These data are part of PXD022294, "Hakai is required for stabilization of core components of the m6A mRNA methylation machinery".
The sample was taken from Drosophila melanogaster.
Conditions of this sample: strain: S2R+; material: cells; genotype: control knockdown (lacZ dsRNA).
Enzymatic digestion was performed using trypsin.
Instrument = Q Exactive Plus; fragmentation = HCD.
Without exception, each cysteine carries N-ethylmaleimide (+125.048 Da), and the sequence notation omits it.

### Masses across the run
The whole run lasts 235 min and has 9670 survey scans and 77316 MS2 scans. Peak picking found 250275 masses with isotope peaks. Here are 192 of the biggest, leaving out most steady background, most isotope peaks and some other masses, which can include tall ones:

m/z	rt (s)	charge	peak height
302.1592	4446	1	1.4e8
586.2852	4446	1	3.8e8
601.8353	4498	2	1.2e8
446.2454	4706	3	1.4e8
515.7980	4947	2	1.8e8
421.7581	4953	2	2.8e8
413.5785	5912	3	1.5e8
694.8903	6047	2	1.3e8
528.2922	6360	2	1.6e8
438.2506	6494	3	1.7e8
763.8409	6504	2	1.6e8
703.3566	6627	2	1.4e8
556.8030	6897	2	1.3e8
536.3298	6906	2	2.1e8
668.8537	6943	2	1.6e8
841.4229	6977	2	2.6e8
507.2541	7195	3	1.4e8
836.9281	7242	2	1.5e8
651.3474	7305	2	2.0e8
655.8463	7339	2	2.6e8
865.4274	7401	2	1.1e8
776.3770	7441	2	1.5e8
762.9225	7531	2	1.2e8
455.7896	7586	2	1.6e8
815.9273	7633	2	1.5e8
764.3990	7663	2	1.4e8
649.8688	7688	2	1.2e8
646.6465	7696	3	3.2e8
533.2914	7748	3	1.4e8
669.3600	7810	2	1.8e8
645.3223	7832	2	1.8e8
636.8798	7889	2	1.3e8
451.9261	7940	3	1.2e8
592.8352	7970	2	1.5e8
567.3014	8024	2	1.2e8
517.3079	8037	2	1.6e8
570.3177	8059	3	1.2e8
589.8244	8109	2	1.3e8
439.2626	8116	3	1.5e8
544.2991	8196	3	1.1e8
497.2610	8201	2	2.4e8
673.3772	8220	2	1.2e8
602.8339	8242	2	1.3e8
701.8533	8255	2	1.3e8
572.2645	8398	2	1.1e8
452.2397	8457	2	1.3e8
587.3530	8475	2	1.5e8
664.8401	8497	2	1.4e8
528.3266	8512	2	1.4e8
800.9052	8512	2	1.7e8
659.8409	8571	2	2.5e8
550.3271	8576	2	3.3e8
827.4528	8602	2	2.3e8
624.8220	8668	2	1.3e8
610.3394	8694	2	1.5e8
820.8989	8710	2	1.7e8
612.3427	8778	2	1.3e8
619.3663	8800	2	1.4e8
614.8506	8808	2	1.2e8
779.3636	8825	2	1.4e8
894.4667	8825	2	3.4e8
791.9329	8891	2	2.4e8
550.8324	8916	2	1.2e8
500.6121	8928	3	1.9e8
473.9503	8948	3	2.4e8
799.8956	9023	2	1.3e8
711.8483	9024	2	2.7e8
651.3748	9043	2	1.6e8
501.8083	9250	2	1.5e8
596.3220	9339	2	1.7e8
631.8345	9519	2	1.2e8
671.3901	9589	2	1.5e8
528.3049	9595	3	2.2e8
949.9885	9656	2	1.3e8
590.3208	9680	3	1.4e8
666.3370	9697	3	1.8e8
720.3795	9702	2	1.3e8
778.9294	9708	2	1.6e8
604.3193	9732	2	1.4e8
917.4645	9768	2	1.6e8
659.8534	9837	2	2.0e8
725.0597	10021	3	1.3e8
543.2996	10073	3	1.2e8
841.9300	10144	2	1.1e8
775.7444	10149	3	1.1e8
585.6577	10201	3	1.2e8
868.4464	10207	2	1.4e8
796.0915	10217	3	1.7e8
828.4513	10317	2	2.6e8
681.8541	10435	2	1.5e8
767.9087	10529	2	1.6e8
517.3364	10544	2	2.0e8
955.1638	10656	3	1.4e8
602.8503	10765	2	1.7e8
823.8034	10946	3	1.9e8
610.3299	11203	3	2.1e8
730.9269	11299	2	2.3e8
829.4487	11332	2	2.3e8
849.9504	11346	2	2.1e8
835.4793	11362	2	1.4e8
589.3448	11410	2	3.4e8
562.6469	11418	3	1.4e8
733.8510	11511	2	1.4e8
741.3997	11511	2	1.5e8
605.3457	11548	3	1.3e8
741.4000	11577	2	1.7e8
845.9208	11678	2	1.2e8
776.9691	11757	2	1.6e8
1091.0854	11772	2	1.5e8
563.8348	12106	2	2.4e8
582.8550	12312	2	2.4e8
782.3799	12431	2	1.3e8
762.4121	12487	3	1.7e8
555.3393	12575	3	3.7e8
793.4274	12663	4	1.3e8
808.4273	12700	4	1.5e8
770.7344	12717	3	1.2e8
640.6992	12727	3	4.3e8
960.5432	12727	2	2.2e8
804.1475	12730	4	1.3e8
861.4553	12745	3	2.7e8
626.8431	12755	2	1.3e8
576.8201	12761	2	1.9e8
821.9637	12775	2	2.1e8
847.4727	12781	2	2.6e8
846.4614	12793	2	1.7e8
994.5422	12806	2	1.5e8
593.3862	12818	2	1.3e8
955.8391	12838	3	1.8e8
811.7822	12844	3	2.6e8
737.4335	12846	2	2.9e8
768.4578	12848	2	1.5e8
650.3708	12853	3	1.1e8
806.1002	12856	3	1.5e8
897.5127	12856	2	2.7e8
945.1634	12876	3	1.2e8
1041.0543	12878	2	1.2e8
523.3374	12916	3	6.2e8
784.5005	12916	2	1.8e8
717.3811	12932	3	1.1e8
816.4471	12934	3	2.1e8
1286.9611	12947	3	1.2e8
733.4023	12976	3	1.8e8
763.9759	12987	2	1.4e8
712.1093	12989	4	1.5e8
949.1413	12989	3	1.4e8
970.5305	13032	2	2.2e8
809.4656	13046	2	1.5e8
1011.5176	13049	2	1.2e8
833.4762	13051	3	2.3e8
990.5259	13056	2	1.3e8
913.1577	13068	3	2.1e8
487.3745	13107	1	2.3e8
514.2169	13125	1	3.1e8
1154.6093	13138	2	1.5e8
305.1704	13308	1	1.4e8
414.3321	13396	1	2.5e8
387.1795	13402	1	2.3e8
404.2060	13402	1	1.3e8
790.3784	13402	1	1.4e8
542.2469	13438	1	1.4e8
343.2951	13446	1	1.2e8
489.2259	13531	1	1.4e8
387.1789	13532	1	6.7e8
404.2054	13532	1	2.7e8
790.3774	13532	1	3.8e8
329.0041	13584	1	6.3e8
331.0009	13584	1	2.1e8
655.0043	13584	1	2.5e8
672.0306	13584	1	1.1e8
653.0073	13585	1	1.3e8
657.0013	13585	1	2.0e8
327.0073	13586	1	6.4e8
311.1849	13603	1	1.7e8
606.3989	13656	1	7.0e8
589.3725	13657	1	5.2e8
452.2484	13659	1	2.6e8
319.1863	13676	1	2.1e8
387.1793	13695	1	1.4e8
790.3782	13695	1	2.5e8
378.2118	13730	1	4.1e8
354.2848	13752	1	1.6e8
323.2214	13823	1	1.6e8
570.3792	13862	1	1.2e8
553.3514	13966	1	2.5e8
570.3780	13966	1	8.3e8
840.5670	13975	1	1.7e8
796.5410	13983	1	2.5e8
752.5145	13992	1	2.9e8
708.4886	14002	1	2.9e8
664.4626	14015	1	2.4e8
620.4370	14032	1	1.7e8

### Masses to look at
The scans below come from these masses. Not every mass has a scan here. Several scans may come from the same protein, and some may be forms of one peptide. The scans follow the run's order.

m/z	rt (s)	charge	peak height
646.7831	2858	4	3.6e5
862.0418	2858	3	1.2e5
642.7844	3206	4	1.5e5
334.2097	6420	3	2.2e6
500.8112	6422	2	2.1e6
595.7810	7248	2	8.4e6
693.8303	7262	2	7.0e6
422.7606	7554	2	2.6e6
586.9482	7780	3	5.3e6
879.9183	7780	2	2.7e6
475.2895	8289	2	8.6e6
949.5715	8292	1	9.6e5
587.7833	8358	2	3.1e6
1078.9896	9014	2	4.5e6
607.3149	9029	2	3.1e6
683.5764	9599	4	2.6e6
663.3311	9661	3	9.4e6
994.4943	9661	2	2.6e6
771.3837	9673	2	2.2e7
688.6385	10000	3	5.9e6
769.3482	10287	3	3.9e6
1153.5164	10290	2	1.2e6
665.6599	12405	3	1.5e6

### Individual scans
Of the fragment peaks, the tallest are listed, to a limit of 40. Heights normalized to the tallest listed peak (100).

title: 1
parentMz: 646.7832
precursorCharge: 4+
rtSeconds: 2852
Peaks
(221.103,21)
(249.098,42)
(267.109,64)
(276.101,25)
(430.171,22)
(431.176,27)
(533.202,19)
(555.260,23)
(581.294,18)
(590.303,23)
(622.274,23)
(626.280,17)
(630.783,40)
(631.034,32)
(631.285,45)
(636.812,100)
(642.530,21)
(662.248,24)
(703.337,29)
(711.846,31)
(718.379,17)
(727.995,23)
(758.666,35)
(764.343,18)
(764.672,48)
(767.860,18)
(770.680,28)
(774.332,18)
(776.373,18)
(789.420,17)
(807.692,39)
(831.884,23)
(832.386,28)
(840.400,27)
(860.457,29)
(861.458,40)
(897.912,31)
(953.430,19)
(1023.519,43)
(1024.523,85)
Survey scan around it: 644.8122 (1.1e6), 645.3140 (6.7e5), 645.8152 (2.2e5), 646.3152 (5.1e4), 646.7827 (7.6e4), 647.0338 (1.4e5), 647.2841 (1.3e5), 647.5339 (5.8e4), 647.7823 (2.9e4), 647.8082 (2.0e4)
Proposed peptides:
  M[Oxidation]QQEEQDQEQDKEKDEFNAAK - 90%
Protein: FI03643p (polybromo-RA, B7FNJ0)
Marked peaks: {"y10++": 590.303, "y12++ +QD": 711.846, "y13++ +E": 776.373, "y14++ +Q": 840.400, "y15++ +D": 897.912, "b2+ +M[Oxidation]Q": 276.101, "b4+ +QE": 533.202, "b5+ +E": 662.248, "y10-H2O++": 581.294, "y12-NH3++": 703.337, "y13-NH3++": 767.860, "y14-NH3++": 831.884, "y16-NH3++": 953.430, "parent-CH4SO++++": 630.783, "parent-NH3++++": 642.530, "parent-CH4SO++++ 13C": 631.034, "parent-CH4SO++++ 13C2": 631.285, "y14-NH3++ 13C": 832.386}

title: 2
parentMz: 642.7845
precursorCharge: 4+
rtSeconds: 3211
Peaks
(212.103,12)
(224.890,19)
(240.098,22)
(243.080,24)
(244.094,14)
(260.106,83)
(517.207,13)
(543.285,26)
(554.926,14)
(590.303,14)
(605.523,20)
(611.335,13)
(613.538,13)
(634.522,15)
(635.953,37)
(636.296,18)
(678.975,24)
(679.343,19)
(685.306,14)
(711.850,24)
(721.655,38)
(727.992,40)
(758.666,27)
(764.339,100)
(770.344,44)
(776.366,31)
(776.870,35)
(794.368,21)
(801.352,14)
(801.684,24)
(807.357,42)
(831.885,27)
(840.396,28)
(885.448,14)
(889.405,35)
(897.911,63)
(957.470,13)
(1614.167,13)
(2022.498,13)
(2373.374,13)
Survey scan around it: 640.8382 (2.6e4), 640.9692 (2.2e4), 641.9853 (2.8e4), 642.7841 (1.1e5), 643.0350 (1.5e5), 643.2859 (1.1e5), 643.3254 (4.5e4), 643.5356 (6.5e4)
Relative to scan 1, the neutral mass is about 15.99 Da lighter. The peaks in common include scan 1's y10++, y12++, y13++, y14++ and y15++. Moved by the same mass: scan 1's b2+ to 260.106, b4+ to 517.207.
Proposed peptides:
  MQQEEQDQEQDKEKDEFNAAK - 90%
Protein: FI03643p (polybromo-RA, B7FNJ0)
Marked peaks: {"y6+": 679.343, "y7+ +D": 794.368, "y10++ +KEK": 590.303, "y12++ +QD": 711.850, "y13++ +E": 776.366, "y14++ +Q": 840.396, "y15++ +D": 897.911, "y19+++": 770.344, "b2+ +MQ": 260.106, "b4+ +QE": 517.207, "y14-NH3++": 831.885, "y15-NH3++": 889.405, "b2-NH3+": 243.080, "y13++ 13C": 776.870}

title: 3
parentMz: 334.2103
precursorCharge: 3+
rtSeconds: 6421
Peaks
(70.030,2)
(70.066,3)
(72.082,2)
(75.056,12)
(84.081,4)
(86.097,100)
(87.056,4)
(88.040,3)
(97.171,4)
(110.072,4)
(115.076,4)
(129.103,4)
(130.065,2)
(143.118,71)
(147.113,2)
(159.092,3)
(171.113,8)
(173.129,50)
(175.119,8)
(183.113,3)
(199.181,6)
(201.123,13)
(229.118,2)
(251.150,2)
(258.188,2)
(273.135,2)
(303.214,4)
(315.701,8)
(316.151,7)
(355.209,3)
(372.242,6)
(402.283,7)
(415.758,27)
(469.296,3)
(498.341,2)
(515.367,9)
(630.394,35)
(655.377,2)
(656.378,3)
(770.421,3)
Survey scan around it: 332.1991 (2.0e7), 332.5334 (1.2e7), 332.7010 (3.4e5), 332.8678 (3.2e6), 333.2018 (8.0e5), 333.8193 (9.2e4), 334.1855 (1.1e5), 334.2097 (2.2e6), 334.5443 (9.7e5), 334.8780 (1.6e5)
Proposed peptides:
  GISLDLVKR - 99%
Protein: FI03643p (polybromo-RA, B7FNJ0)
Marked peaks: {"y1+ +R": 175.119, "y2+ +K": 303.214, "y3+ +V": 402.283, "y4+ +L": 515.367, "y4++": 258.188, "y5+ +D": 630.394, "y5++": 315.701, "y6++ +L": 372.242, "y7++ +S": 415.758, "b2+ +GI": 171.113, "y4-NH3+": 498.341, "a2+": 143.118, "int IS-CO": 173.129, "int IS-H2O": 183.113, "int IS": 201.123, "int LD": 229.118, "int SLD": 316.151, "imm V": 72.082, "imm K-NH3": 84.081, "imm L/I": 86.097, "imm D": 88.040}

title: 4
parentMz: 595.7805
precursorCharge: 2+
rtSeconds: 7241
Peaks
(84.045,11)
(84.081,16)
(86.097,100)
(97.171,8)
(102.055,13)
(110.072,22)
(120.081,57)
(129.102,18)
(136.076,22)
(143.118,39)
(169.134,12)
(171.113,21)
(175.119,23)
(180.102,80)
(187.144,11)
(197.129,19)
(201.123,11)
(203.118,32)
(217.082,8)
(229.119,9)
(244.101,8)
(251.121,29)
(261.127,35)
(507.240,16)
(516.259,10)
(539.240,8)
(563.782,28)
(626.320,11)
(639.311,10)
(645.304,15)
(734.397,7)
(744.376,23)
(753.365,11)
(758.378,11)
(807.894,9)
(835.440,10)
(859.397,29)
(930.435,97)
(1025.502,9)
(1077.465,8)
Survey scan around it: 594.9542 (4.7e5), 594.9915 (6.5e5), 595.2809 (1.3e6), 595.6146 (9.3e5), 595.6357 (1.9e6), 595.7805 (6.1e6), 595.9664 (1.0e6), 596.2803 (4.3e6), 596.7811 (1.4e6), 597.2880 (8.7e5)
Proposed peptides:
  LM[Oxidation]ADVELCR - 99%
Protein: FI03643p (polybromo-RA, B7FNJ0)
Marked peaks: {"y1+ +R": 175.119, "y3+ +LC": 516.259, "y4+ +E": 645.304, "y5+ +V": 744.376, "y6+ +D": 859.397, "y7+ +A": 930.435, "y8+ +M[Oxidation]": 1077.465, "y8++": 539.240, "b2+ +LM[Oxidation]": 261.127, "y8-CH4SO++": 507.240, "b2-CH4SO+": 197.129, "parent-CH4SO++": 563.782, "imm E-H2O": 84.045, "imm L/I": 86.097, "imm E": 102.055}

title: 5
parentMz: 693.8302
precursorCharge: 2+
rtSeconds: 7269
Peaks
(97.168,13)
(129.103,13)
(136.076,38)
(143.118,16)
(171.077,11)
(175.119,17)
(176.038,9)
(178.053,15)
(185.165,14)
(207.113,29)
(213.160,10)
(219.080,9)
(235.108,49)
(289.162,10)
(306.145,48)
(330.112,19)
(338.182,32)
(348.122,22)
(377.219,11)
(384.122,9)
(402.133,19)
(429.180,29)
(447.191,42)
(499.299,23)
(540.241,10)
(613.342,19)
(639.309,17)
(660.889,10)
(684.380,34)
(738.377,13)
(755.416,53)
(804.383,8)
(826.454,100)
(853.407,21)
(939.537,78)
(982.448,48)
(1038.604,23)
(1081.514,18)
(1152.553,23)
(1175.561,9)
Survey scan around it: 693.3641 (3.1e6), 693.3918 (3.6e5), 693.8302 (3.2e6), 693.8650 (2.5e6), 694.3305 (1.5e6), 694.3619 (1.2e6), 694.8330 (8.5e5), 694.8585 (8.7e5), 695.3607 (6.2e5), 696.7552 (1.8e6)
Proposed peptides:
  YAAVEDVVSDYR - 99%
Protein: FI03643p (polybromo-RA, B7FNJ0)
Marked peaks: {"y1+ +R": 175.119, "y2+ +Y": 338.182, "y4+ +SD": 540.241, "y5+ +V": 639.309, "y6+ +V": 738.377, "y7+ +D": 853.407, "y8+ +E": 982.448, "y9+ +V": 1081.514, "y10+ +A": 1152.553, "b2+ +YA": 235.108, "b3+ +A": 306.145, "a2+": 207.113, "imm Y": 136.076}

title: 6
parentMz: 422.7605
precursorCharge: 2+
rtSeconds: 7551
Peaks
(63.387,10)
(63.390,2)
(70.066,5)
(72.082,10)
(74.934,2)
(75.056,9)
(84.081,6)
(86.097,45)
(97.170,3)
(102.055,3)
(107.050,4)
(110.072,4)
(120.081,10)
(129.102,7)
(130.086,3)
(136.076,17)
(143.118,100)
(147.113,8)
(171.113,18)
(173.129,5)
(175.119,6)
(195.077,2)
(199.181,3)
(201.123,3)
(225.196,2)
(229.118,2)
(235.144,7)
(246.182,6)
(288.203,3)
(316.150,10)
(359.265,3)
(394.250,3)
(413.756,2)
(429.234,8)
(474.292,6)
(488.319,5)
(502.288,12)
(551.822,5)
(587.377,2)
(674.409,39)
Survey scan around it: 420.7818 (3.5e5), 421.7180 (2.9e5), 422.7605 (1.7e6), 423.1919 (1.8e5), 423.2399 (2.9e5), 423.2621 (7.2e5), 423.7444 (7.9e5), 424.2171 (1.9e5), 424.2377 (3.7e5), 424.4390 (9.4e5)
Compared with scan 3, the neutral mass is about 156.10 Da lighter. The peaks in common include scan 3's b2+. Moved by the same mass: scan 3's y2+ to 147.113 (y1+ here), y3+ to 246.182 (y2+ here), y4+ to 359.265 (y3+ here), y5+ to 474.292 (y4+ here).
Proposed peptides:
  GISLDLVK - 99%
Protein: FI03643p (polybromo-RA, B7FNJ0)
Marked peaks: {"y1+ +K": 147.113, "y2+ +V": 246.182, "y3+ +L": 359.265, "y4+ +D": 474.292, "y5+ +L": 587.377, "y6+ +S": 674.409, "y7++ +I": 394.250, "b2+ +GI": 171.113, "y1-H2O+": 129.102, "y1-NH3+": 130.086, "a2+": 143.118, "parent-H2O++": 413.756, "int IS-CO": 173.129, "int IS": 201.123, "int LD": 229.118, "int SLD": 316.150, "int ISLD": 429.234, "imm V": 72.082, "imm K-NH3": 84.081, "imm L/I": 86.097}

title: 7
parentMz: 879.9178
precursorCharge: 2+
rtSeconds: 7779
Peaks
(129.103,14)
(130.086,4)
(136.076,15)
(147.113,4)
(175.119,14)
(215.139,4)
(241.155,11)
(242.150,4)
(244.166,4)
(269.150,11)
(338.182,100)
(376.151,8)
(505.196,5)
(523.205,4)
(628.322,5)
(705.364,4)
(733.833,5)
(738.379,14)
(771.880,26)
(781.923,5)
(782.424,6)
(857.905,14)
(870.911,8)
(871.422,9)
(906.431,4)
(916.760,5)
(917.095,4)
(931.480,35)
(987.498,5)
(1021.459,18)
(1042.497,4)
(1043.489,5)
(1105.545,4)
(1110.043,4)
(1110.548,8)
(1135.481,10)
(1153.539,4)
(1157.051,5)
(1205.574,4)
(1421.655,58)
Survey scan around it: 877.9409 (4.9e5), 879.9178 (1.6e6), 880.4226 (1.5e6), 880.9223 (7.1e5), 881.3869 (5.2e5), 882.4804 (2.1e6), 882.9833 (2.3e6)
Compared with scan 5, this peptide measures about 372.18 Da heavier. The peaks in common include scan 5's y1+, y2+ and y6+.
Proposed peptides:
  TDRYAAVEDVVSDYR - 90%
Protein: FI03643p (polybromo-RA, B7FNJ0)
Marked peaks: {"y1+ +R": 175.119, "y2+ +Y": 338.182, "y6+": 738.379, "y13++": 771.880, "b8+": 906.431, "b9+ +D": 1021.459, "b13+": 1421.655, "y11-H2O+": 1205.574, "parent-H2O++": 870.911, "int AAV": 242.150, "imm Y": 136.076}

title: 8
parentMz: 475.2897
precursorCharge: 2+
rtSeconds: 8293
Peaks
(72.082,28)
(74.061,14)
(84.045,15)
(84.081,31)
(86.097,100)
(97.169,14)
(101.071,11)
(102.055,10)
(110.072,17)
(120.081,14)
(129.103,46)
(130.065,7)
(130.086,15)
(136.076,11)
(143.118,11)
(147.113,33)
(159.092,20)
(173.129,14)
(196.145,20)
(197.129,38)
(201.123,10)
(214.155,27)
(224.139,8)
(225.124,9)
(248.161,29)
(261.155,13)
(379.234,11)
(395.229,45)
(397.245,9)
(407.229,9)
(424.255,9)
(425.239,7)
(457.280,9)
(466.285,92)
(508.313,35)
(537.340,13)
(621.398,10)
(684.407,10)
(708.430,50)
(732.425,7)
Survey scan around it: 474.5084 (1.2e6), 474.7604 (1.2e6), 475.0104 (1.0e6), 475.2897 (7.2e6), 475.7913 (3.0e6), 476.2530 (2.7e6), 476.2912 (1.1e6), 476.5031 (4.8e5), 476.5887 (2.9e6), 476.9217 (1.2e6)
Proposed peptides:
  QLSLIFTK - 99%
Protein: FI03643p (polybromo-RA, B7FNJ0)
Marked peaks: {"y1+ +K": 147.113, "y2+ +T": 248.161, "y3+ +F": 395.229, "y4+ +I": 508.313, "y5+ +L": 621.398, "y6+ +S": 708.430, "y1-H2O+": 129.103, "y1-NH3+": 130.086, "b2-H2O+": 224.139, "b2-NH3+": 225.124, "b4-H2O+": 424.255, "b4-NH3+": 425.239, "b5-H2O+": 537.340, "b6-H2O+": 684.407, "a1+": 101.071, "a2+": 214.155, "parent-H2O++": 466.285, "int LS-CO": 173.129, "int LS": 201.123, "imm T": 74.061, "imm Q-NH3": 84.045, "imm K-NH3": 84.081, "imm L/I": 86.097, "imm F": 120.081}

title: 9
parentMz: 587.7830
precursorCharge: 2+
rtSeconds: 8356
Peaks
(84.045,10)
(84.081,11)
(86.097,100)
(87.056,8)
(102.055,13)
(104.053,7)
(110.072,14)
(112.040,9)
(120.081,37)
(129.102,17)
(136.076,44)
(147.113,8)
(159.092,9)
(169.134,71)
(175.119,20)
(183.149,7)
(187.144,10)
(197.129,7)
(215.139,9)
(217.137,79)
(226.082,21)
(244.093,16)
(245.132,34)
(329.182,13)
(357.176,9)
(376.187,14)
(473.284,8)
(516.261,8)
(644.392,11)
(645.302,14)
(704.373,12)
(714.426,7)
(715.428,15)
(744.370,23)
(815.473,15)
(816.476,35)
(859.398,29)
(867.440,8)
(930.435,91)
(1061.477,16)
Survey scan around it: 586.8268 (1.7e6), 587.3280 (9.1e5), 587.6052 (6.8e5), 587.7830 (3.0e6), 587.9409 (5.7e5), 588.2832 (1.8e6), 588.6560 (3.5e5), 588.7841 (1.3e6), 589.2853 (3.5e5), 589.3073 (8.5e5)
Compared with scan 4, this peptide measures about 15.99 Da lighter. Recurring here: that scan's y1+, y3+, y4+, y5+, y6+ and y7+. Moved by the same mass: that scan's b2+ to 245.132, y8+ to 1061.477.
Proposed peptides:
  LMADVELCR - 99%
Protein: FI03643p (polybromo-RA, B7FNJ0)
Marked peaks: {"y1+ +R": 175.119, "y3+ +LC": 516.261, "y4+ +E": 645.302, "y5+ +V": 744.370, "y6+ +D": 859.398, "y7+ +A": 930.435, "y8+ +M": 1061.477, "b2+ +LM": 245.132, "a2+": 217.137, "imm E-H2O": 84.045, "imm L/I": 86.097, "imm E": 102.055, "imm M": 104.053}

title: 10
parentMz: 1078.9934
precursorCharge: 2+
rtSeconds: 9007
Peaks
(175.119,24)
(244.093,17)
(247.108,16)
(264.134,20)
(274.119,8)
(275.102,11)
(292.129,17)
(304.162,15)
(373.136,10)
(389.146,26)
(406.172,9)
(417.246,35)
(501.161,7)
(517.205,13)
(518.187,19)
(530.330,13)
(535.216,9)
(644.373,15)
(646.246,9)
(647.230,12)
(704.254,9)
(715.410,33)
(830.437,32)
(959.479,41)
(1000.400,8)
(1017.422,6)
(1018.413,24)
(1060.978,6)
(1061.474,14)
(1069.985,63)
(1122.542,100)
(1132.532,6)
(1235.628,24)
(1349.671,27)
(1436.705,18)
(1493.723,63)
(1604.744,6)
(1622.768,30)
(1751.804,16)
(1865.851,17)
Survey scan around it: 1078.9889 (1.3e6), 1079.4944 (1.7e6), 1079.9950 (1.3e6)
Proposed peptides:
  QYNEEGSNIYEDANILER - 99%
Protein: FI03643p (polybromo-RA, B7FNJ0)
Marked peaks: {"y1+ +R": 175.119, "y2+ +E": 304.162, "y3+ +L": 417.246, "y4+ +I": 530.330, "y5+ +N": 644.373, "y6+ +A": 715.410, "y7+ +D": 830.437, "y8+ +E": 959.479, "y9+ +Y": 1122.542, "y10+ +I": 1235.628, "y11+ +N": 1349.671, "y12+ +S": 1436.705, "y13+ +G": 1493.723, "y14+ +E": 1622.768, "y15+ +E": 1751.804, "y16+ +N": 1865.851, "b2+ +QY": 292.129, "b3+ +N": 406.172, "b4+ +E": 535.216, "y14-H2O+": 1604.744, "b2-H2O+": 274.119, "b2-NH3+": 275.102, "b3-NH3+": 389.146, "b4-H2O+": 517.205, "b4-NH3+": 518.187, "b5-H2O+": 646.246, "b5-NH3+": 647.230, "b6-NH3+": 704.254, "b9-H2O+": 1017.422, "b9-NH3+": 1018.413, "a2+": 264.134, "parent-H2O++": 1069.985, "int NE": 244.093, "int NEE": 373.136}

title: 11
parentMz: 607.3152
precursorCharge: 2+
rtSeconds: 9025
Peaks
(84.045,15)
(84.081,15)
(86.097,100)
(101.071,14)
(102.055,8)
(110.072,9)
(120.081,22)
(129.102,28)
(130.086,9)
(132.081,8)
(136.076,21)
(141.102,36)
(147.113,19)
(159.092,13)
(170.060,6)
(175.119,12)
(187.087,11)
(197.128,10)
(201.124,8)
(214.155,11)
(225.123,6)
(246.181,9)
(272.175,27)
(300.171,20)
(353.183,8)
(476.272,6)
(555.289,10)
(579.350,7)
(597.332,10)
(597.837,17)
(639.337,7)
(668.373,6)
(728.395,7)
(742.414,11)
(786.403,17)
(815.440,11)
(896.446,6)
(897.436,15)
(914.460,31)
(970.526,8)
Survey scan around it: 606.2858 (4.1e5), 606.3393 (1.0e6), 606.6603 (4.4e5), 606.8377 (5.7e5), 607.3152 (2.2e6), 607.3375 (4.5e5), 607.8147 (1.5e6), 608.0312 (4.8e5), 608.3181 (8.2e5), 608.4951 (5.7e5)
Proposed peptides:
  LWQFYETVK - 98%
Protein: FI03643p (polybromo-RA, B7FNJ0)
Marked peaks: {"y1+ +K": 147.113, "y2+ +V": 246.181, "y4+ +ET": 476.272, "y5+ +Y": 639.337, "y6+ +F": 786.403, "y7+ +Q": 914.460, "b2+ +LW": 300.171, "y1-H2O+": 129.102, "y1-NH3+": 130.086, "y7-H2O+": 896.446, "y7-NH3+": 897.436, "a2+": 272.175, "int TV": 201.124, "imm E-H2O": 84.045, "imm K-NH3": 84.081, "imm L/I": 86.097, "imm Q": 101.071, "imm E": 102.055, "imm F": 120.081, "imm Y": 136.076, "imm W": 159.092}

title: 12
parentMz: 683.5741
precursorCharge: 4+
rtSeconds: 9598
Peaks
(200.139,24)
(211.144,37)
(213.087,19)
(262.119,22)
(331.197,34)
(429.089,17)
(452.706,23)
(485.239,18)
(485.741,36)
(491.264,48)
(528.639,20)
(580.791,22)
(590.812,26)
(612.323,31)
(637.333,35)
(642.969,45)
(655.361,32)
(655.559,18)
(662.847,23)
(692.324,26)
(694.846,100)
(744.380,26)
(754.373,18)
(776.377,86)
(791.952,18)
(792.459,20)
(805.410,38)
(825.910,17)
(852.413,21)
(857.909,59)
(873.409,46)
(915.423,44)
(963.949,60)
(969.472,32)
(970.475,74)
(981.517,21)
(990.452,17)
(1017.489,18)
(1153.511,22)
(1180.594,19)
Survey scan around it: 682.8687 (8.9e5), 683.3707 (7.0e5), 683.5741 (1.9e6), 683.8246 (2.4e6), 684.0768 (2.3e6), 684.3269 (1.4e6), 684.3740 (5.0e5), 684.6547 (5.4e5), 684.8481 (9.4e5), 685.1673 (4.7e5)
Proposed peptides:
  LPSKSEYPDYYDIIREPIDM[Oxidation]DR - 90%
Protein: FI03643p (polybromo-RA, B7FNJ0)
Marked peaks: {"y9++": 580.791, "y10++ +I": 637.333, "y11++ +D": 694.846, "y12++ +Y": 776.377, "y13++ +Y": 857.909, "y14++ +D": 915.423, "y15++ +P": 963.949, "y15+++": 642.969, "y18++ +SEY": 1153.511, "y21+++ +PSK": 873.409, "b2+ +LP": 211.144, "b7+": 805.410, "b9+ +PD": 1017.489, "y11-CH4SO++": 662.847, "y12-CH4SO++": 744.380, "y13-CH4SO++": 825.910, "int PD": 213.087, "int PSKSEY": 692.324}

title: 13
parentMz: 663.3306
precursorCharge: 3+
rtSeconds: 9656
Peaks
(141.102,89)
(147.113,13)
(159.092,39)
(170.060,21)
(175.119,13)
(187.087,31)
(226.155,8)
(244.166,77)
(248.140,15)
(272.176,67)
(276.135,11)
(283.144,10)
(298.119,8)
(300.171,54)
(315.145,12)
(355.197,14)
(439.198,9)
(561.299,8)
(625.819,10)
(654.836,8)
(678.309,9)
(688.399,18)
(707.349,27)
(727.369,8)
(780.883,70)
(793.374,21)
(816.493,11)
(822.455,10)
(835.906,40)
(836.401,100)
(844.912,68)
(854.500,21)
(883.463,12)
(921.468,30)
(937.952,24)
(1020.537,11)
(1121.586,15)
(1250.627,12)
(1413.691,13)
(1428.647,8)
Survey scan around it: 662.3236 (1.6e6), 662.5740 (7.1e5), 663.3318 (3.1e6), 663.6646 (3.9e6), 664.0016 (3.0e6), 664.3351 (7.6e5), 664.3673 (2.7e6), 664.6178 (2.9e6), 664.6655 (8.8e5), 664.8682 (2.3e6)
Compared with scan 11, the neutral mass is about 774.35 Da heavier. The peaks in common include scan 11's b2+ and y1+. Moved by the same mass: scan 11's y2+ to 1020.537 (y8+ here), y4+ to 1250.627 (y10+ here), y5+ to 1413.691 (y11+ here).
Proposed peptides:
  LWQFYETVKEYQEPK - 99%
Protein: FI03643p (polybromo-RA, B7FNJ0)
Marked peaks: {"y1+ +K": 147.113, "y2+ +P": 244.166, "y6+": 793.374, "y7+ +K": 921.468, "y8+ +V": 1020.537, "y9+ +T": 1121.586, "y9++": 561.299, "y10+ +E": 1250.627, "y10++": 625.819, "y11+ +Y": 1413.691, "y11++": 707.349, "y12++ +F": 780.883, "y13++ +Q": 844.912, "y14++ +W": 937.952, "b2+ +LW": 300.171, "y2-H2O+": 226.155, "y3-H2O+": 355.197, "y13-H2O++": 835.906, "y13-NH3++": 836.401, "a2+": 272.176, "int QF-CO": 248.140, "int QF": 276.135, "int WQ": 315.145, "int QFY": 439.198, "imm W": 159.092}

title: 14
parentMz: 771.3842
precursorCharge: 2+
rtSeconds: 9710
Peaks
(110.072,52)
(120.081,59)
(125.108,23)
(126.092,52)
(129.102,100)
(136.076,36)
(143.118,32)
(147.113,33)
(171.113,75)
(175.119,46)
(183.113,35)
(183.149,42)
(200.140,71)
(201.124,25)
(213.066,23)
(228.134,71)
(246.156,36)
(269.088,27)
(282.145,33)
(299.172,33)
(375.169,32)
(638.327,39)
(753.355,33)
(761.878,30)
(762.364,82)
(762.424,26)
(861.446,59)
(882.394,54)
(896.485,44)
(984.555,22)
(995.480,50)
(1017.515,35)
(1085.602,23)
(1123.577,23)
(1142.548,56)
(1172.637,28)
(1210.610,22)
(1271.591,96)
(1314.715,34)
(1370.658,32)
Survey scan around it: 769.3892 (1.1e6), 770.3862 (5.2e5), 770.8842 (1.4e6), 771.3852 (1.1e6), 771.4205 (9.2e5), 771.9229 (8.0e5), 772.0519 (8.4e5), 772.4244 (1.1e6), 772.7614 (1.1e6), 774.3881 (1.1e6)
Proposed peptides:
  DTLSSSALNFSLER at M+2 - 50%
  anything else - 50%
Protein: FI03643p (polybromo-RA, B7FNJ0), if the peptide is right
Marked peaks: {"y1+ +R": 175.119, "y10+": 1123.577, "y11+ +S": 1210.610, "y7-NH3+": 861.446, "parent-NH3++": 761.878, "imm F": 120.081}

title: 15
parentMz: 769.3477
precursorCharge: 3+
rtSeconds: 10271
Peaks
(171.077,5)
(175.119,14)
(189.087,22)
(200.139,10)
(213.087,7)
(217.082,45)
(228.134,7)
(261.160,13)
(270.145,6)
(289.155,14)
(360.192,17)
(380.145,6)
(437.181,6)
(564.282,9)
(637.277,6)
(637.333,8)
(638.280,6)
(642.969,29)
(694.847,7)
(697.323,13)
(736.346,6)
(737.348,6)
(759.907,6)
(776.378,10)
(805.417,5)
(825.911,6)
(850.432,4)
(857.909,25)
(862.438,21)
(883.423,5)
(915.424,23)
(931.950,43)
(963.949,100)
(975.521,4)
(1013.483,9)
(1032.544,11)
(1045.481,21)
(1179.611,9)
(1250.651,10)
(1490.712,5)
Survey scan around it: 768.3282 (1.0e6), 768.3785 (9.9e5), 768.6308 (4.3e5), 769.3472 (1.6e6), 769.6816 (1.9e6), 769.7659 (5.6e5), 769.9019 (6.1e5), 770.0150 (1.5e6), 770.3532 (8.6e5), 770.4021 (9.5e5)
Against scan 12, this peptide measures about 425.25 Da lighter. Shared peaks include scan 12's y10++, y11++, y12++, y13++, y14++, y15++ and y15+++.
Proposed peptides:
  SEYPDYYDIIREPIDM[Oxidation]DR - 99%
Protein: FI03643p (polybromo-RA, B7FNJ0)
Marked peaks: {"y1+ +R": 175.119, "y3+ +M[Oxidation]D": 437.181, "y10++": 637.333, "y11++ +D": 694.847, "y12++ +Y": 776.378, "y13++ +Y": 857.909, "y14++ +D": 915.424, "y15++ +P": 963.949, "y15+++": 642.969, "y16++ +Y": 1045.481, "y16+++": 697.323, "b2+ +SE": 217.082, "b3+ +Y": 380.145, "y13-CH4SO++": 825.911, "y14-CH4SO++": 883.423, "y15-CH4SO++": 931.950, "y16-CH4SO++": 1013.483, "a2+": 189.087, "int PD": 213.087}

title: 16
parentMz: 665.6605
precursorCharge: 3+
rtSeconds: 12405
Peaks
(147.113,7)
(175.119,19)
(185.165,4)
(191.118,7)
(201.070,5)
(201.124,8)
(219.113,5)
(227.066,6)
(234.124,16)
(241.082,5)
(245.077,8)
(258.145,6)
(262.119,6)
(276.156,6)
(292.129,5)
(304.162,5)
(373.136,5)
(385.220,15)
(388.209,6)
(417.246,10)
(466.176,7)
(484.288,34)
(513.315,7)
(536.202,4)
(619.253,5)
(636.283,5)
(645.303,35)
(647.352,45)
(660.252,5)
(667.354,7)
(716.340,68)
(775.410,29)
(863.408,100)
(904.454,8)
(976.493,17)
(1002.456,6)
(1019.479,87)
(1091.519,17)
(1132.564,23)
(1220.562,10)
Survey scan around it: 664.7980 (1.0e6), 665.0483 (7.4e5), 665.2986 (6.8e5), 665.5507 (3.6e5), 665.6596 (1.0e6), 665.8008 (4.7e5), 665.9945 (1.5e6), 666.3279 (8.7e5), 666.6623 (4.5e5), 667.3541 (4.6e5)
Proposed peptides:
  RLDVYQEDIFACLER - 99%
Protein: FI03643p (polybromo-RA, B7FNJ0)
Marked peaks: {"y1+ +R": 175.119, "y2+ +E": 304.162, "y3+ +L": 417.246, "y4+ +C": 645.303, "y5+ +A": 716.340, "y6+ +F": 863.408, "y7+ +I": 976.493, "y8+ +D": 1091.519, "y9+ +E": 1220.562, "b3+ +RLD": 385.220, "b4+ +V": 484.288, "b5+ +Y": 647.352, "b6+ +Q": 775.410, "b6++": 388.209, "b7+ +E": 904.454, "b8+ +D": 1019.479, "b9+ +I": 1132.564, "b8-NH3+": 1002.456, "int FA-CO": 191.118, "int FA": 219.113, "int ED-H2O": 227.066, "int ED": 245.077, "int YQ": 292.129, "int QED": 373.136, "int YQED": 536.202}

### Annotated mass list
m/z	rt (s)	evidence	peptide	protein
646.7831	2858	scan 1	M[Oxidation]QQEEQDQEQDKEKDEFNAAK	polybromo-RA
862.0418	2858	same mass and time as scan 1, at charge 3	M[Oxidation]QQEEQDQEQDKEKDEFNAAK	polybromo-RA
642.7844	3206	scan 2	MQQEEQDQEQDKEKDEFNAAK	polybromo-RA
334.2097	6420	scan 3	GISLDLVKR	polybromo-RA
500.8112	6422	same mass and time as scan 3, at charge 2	GISLDLVKR	polybromo-RA
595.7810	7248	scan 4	LM[Oxidation]ADVELCR	polybromo-RA
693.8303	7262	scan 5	YAAVEDVVSDYR	polybromo-RA
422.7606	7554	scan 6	GISLDLVK	polybromo-RA
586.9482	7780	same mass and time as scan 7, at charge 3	TDRYAAVEDVVSDYR	polybromo-RA
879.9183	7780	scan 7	TDRYAAVEDVVSDYR	polybromo-RA
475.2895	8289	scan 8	QLSLIFTK	polybromo-RA
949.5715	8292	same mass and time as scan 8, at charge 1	QLSLIFTK	polybromo-RA
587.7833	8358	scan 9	LMADVELCR	polybromo-RA
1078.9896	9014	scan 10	QYNEEGSNIYEDANILER	polybromo-RA
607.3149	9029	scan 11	LWQFYETVK	polybromo-RA
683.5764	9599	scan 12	LPSKSEYPDYYDIIREPIDM[Oxidation]DR	polybromo-RA
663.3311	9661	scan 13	LWQFYETVKEYQEPK	polybromo-RA
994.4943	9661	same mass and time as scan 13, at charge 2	LWQFYETVKEYQEPK	polybromo-RA
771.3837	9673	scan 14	DTLSSSALNFSLER at M+2 (uncertain)	polybromo-RA, if the peptide is right
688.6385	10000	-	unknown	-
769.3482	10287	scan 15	SEYPDYYDIIREPIDM[Oxidation]DR	polybromo-RA
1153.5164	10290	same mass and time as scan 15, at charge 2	SEYPDYYDIIREPIDM[Oxidation]DR	polybromo-RA
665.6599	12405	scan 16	RLDVYQEDIFACLER	polybromo-RA

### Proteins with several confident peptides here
- Scans 1, 2, 3, 4, 5, 6, 7, 8, 9, 10, 11, 12, 13, 15 and 16: 13 peptides of FI03643p (polybromo-RA, B7FNJ0). These scans cover residues 594-608, 616-633, 671-685, 689-718, 830-838, 847-861, 907-915 and 919-939 of its 1680 residues. Scan 14 may belong here too.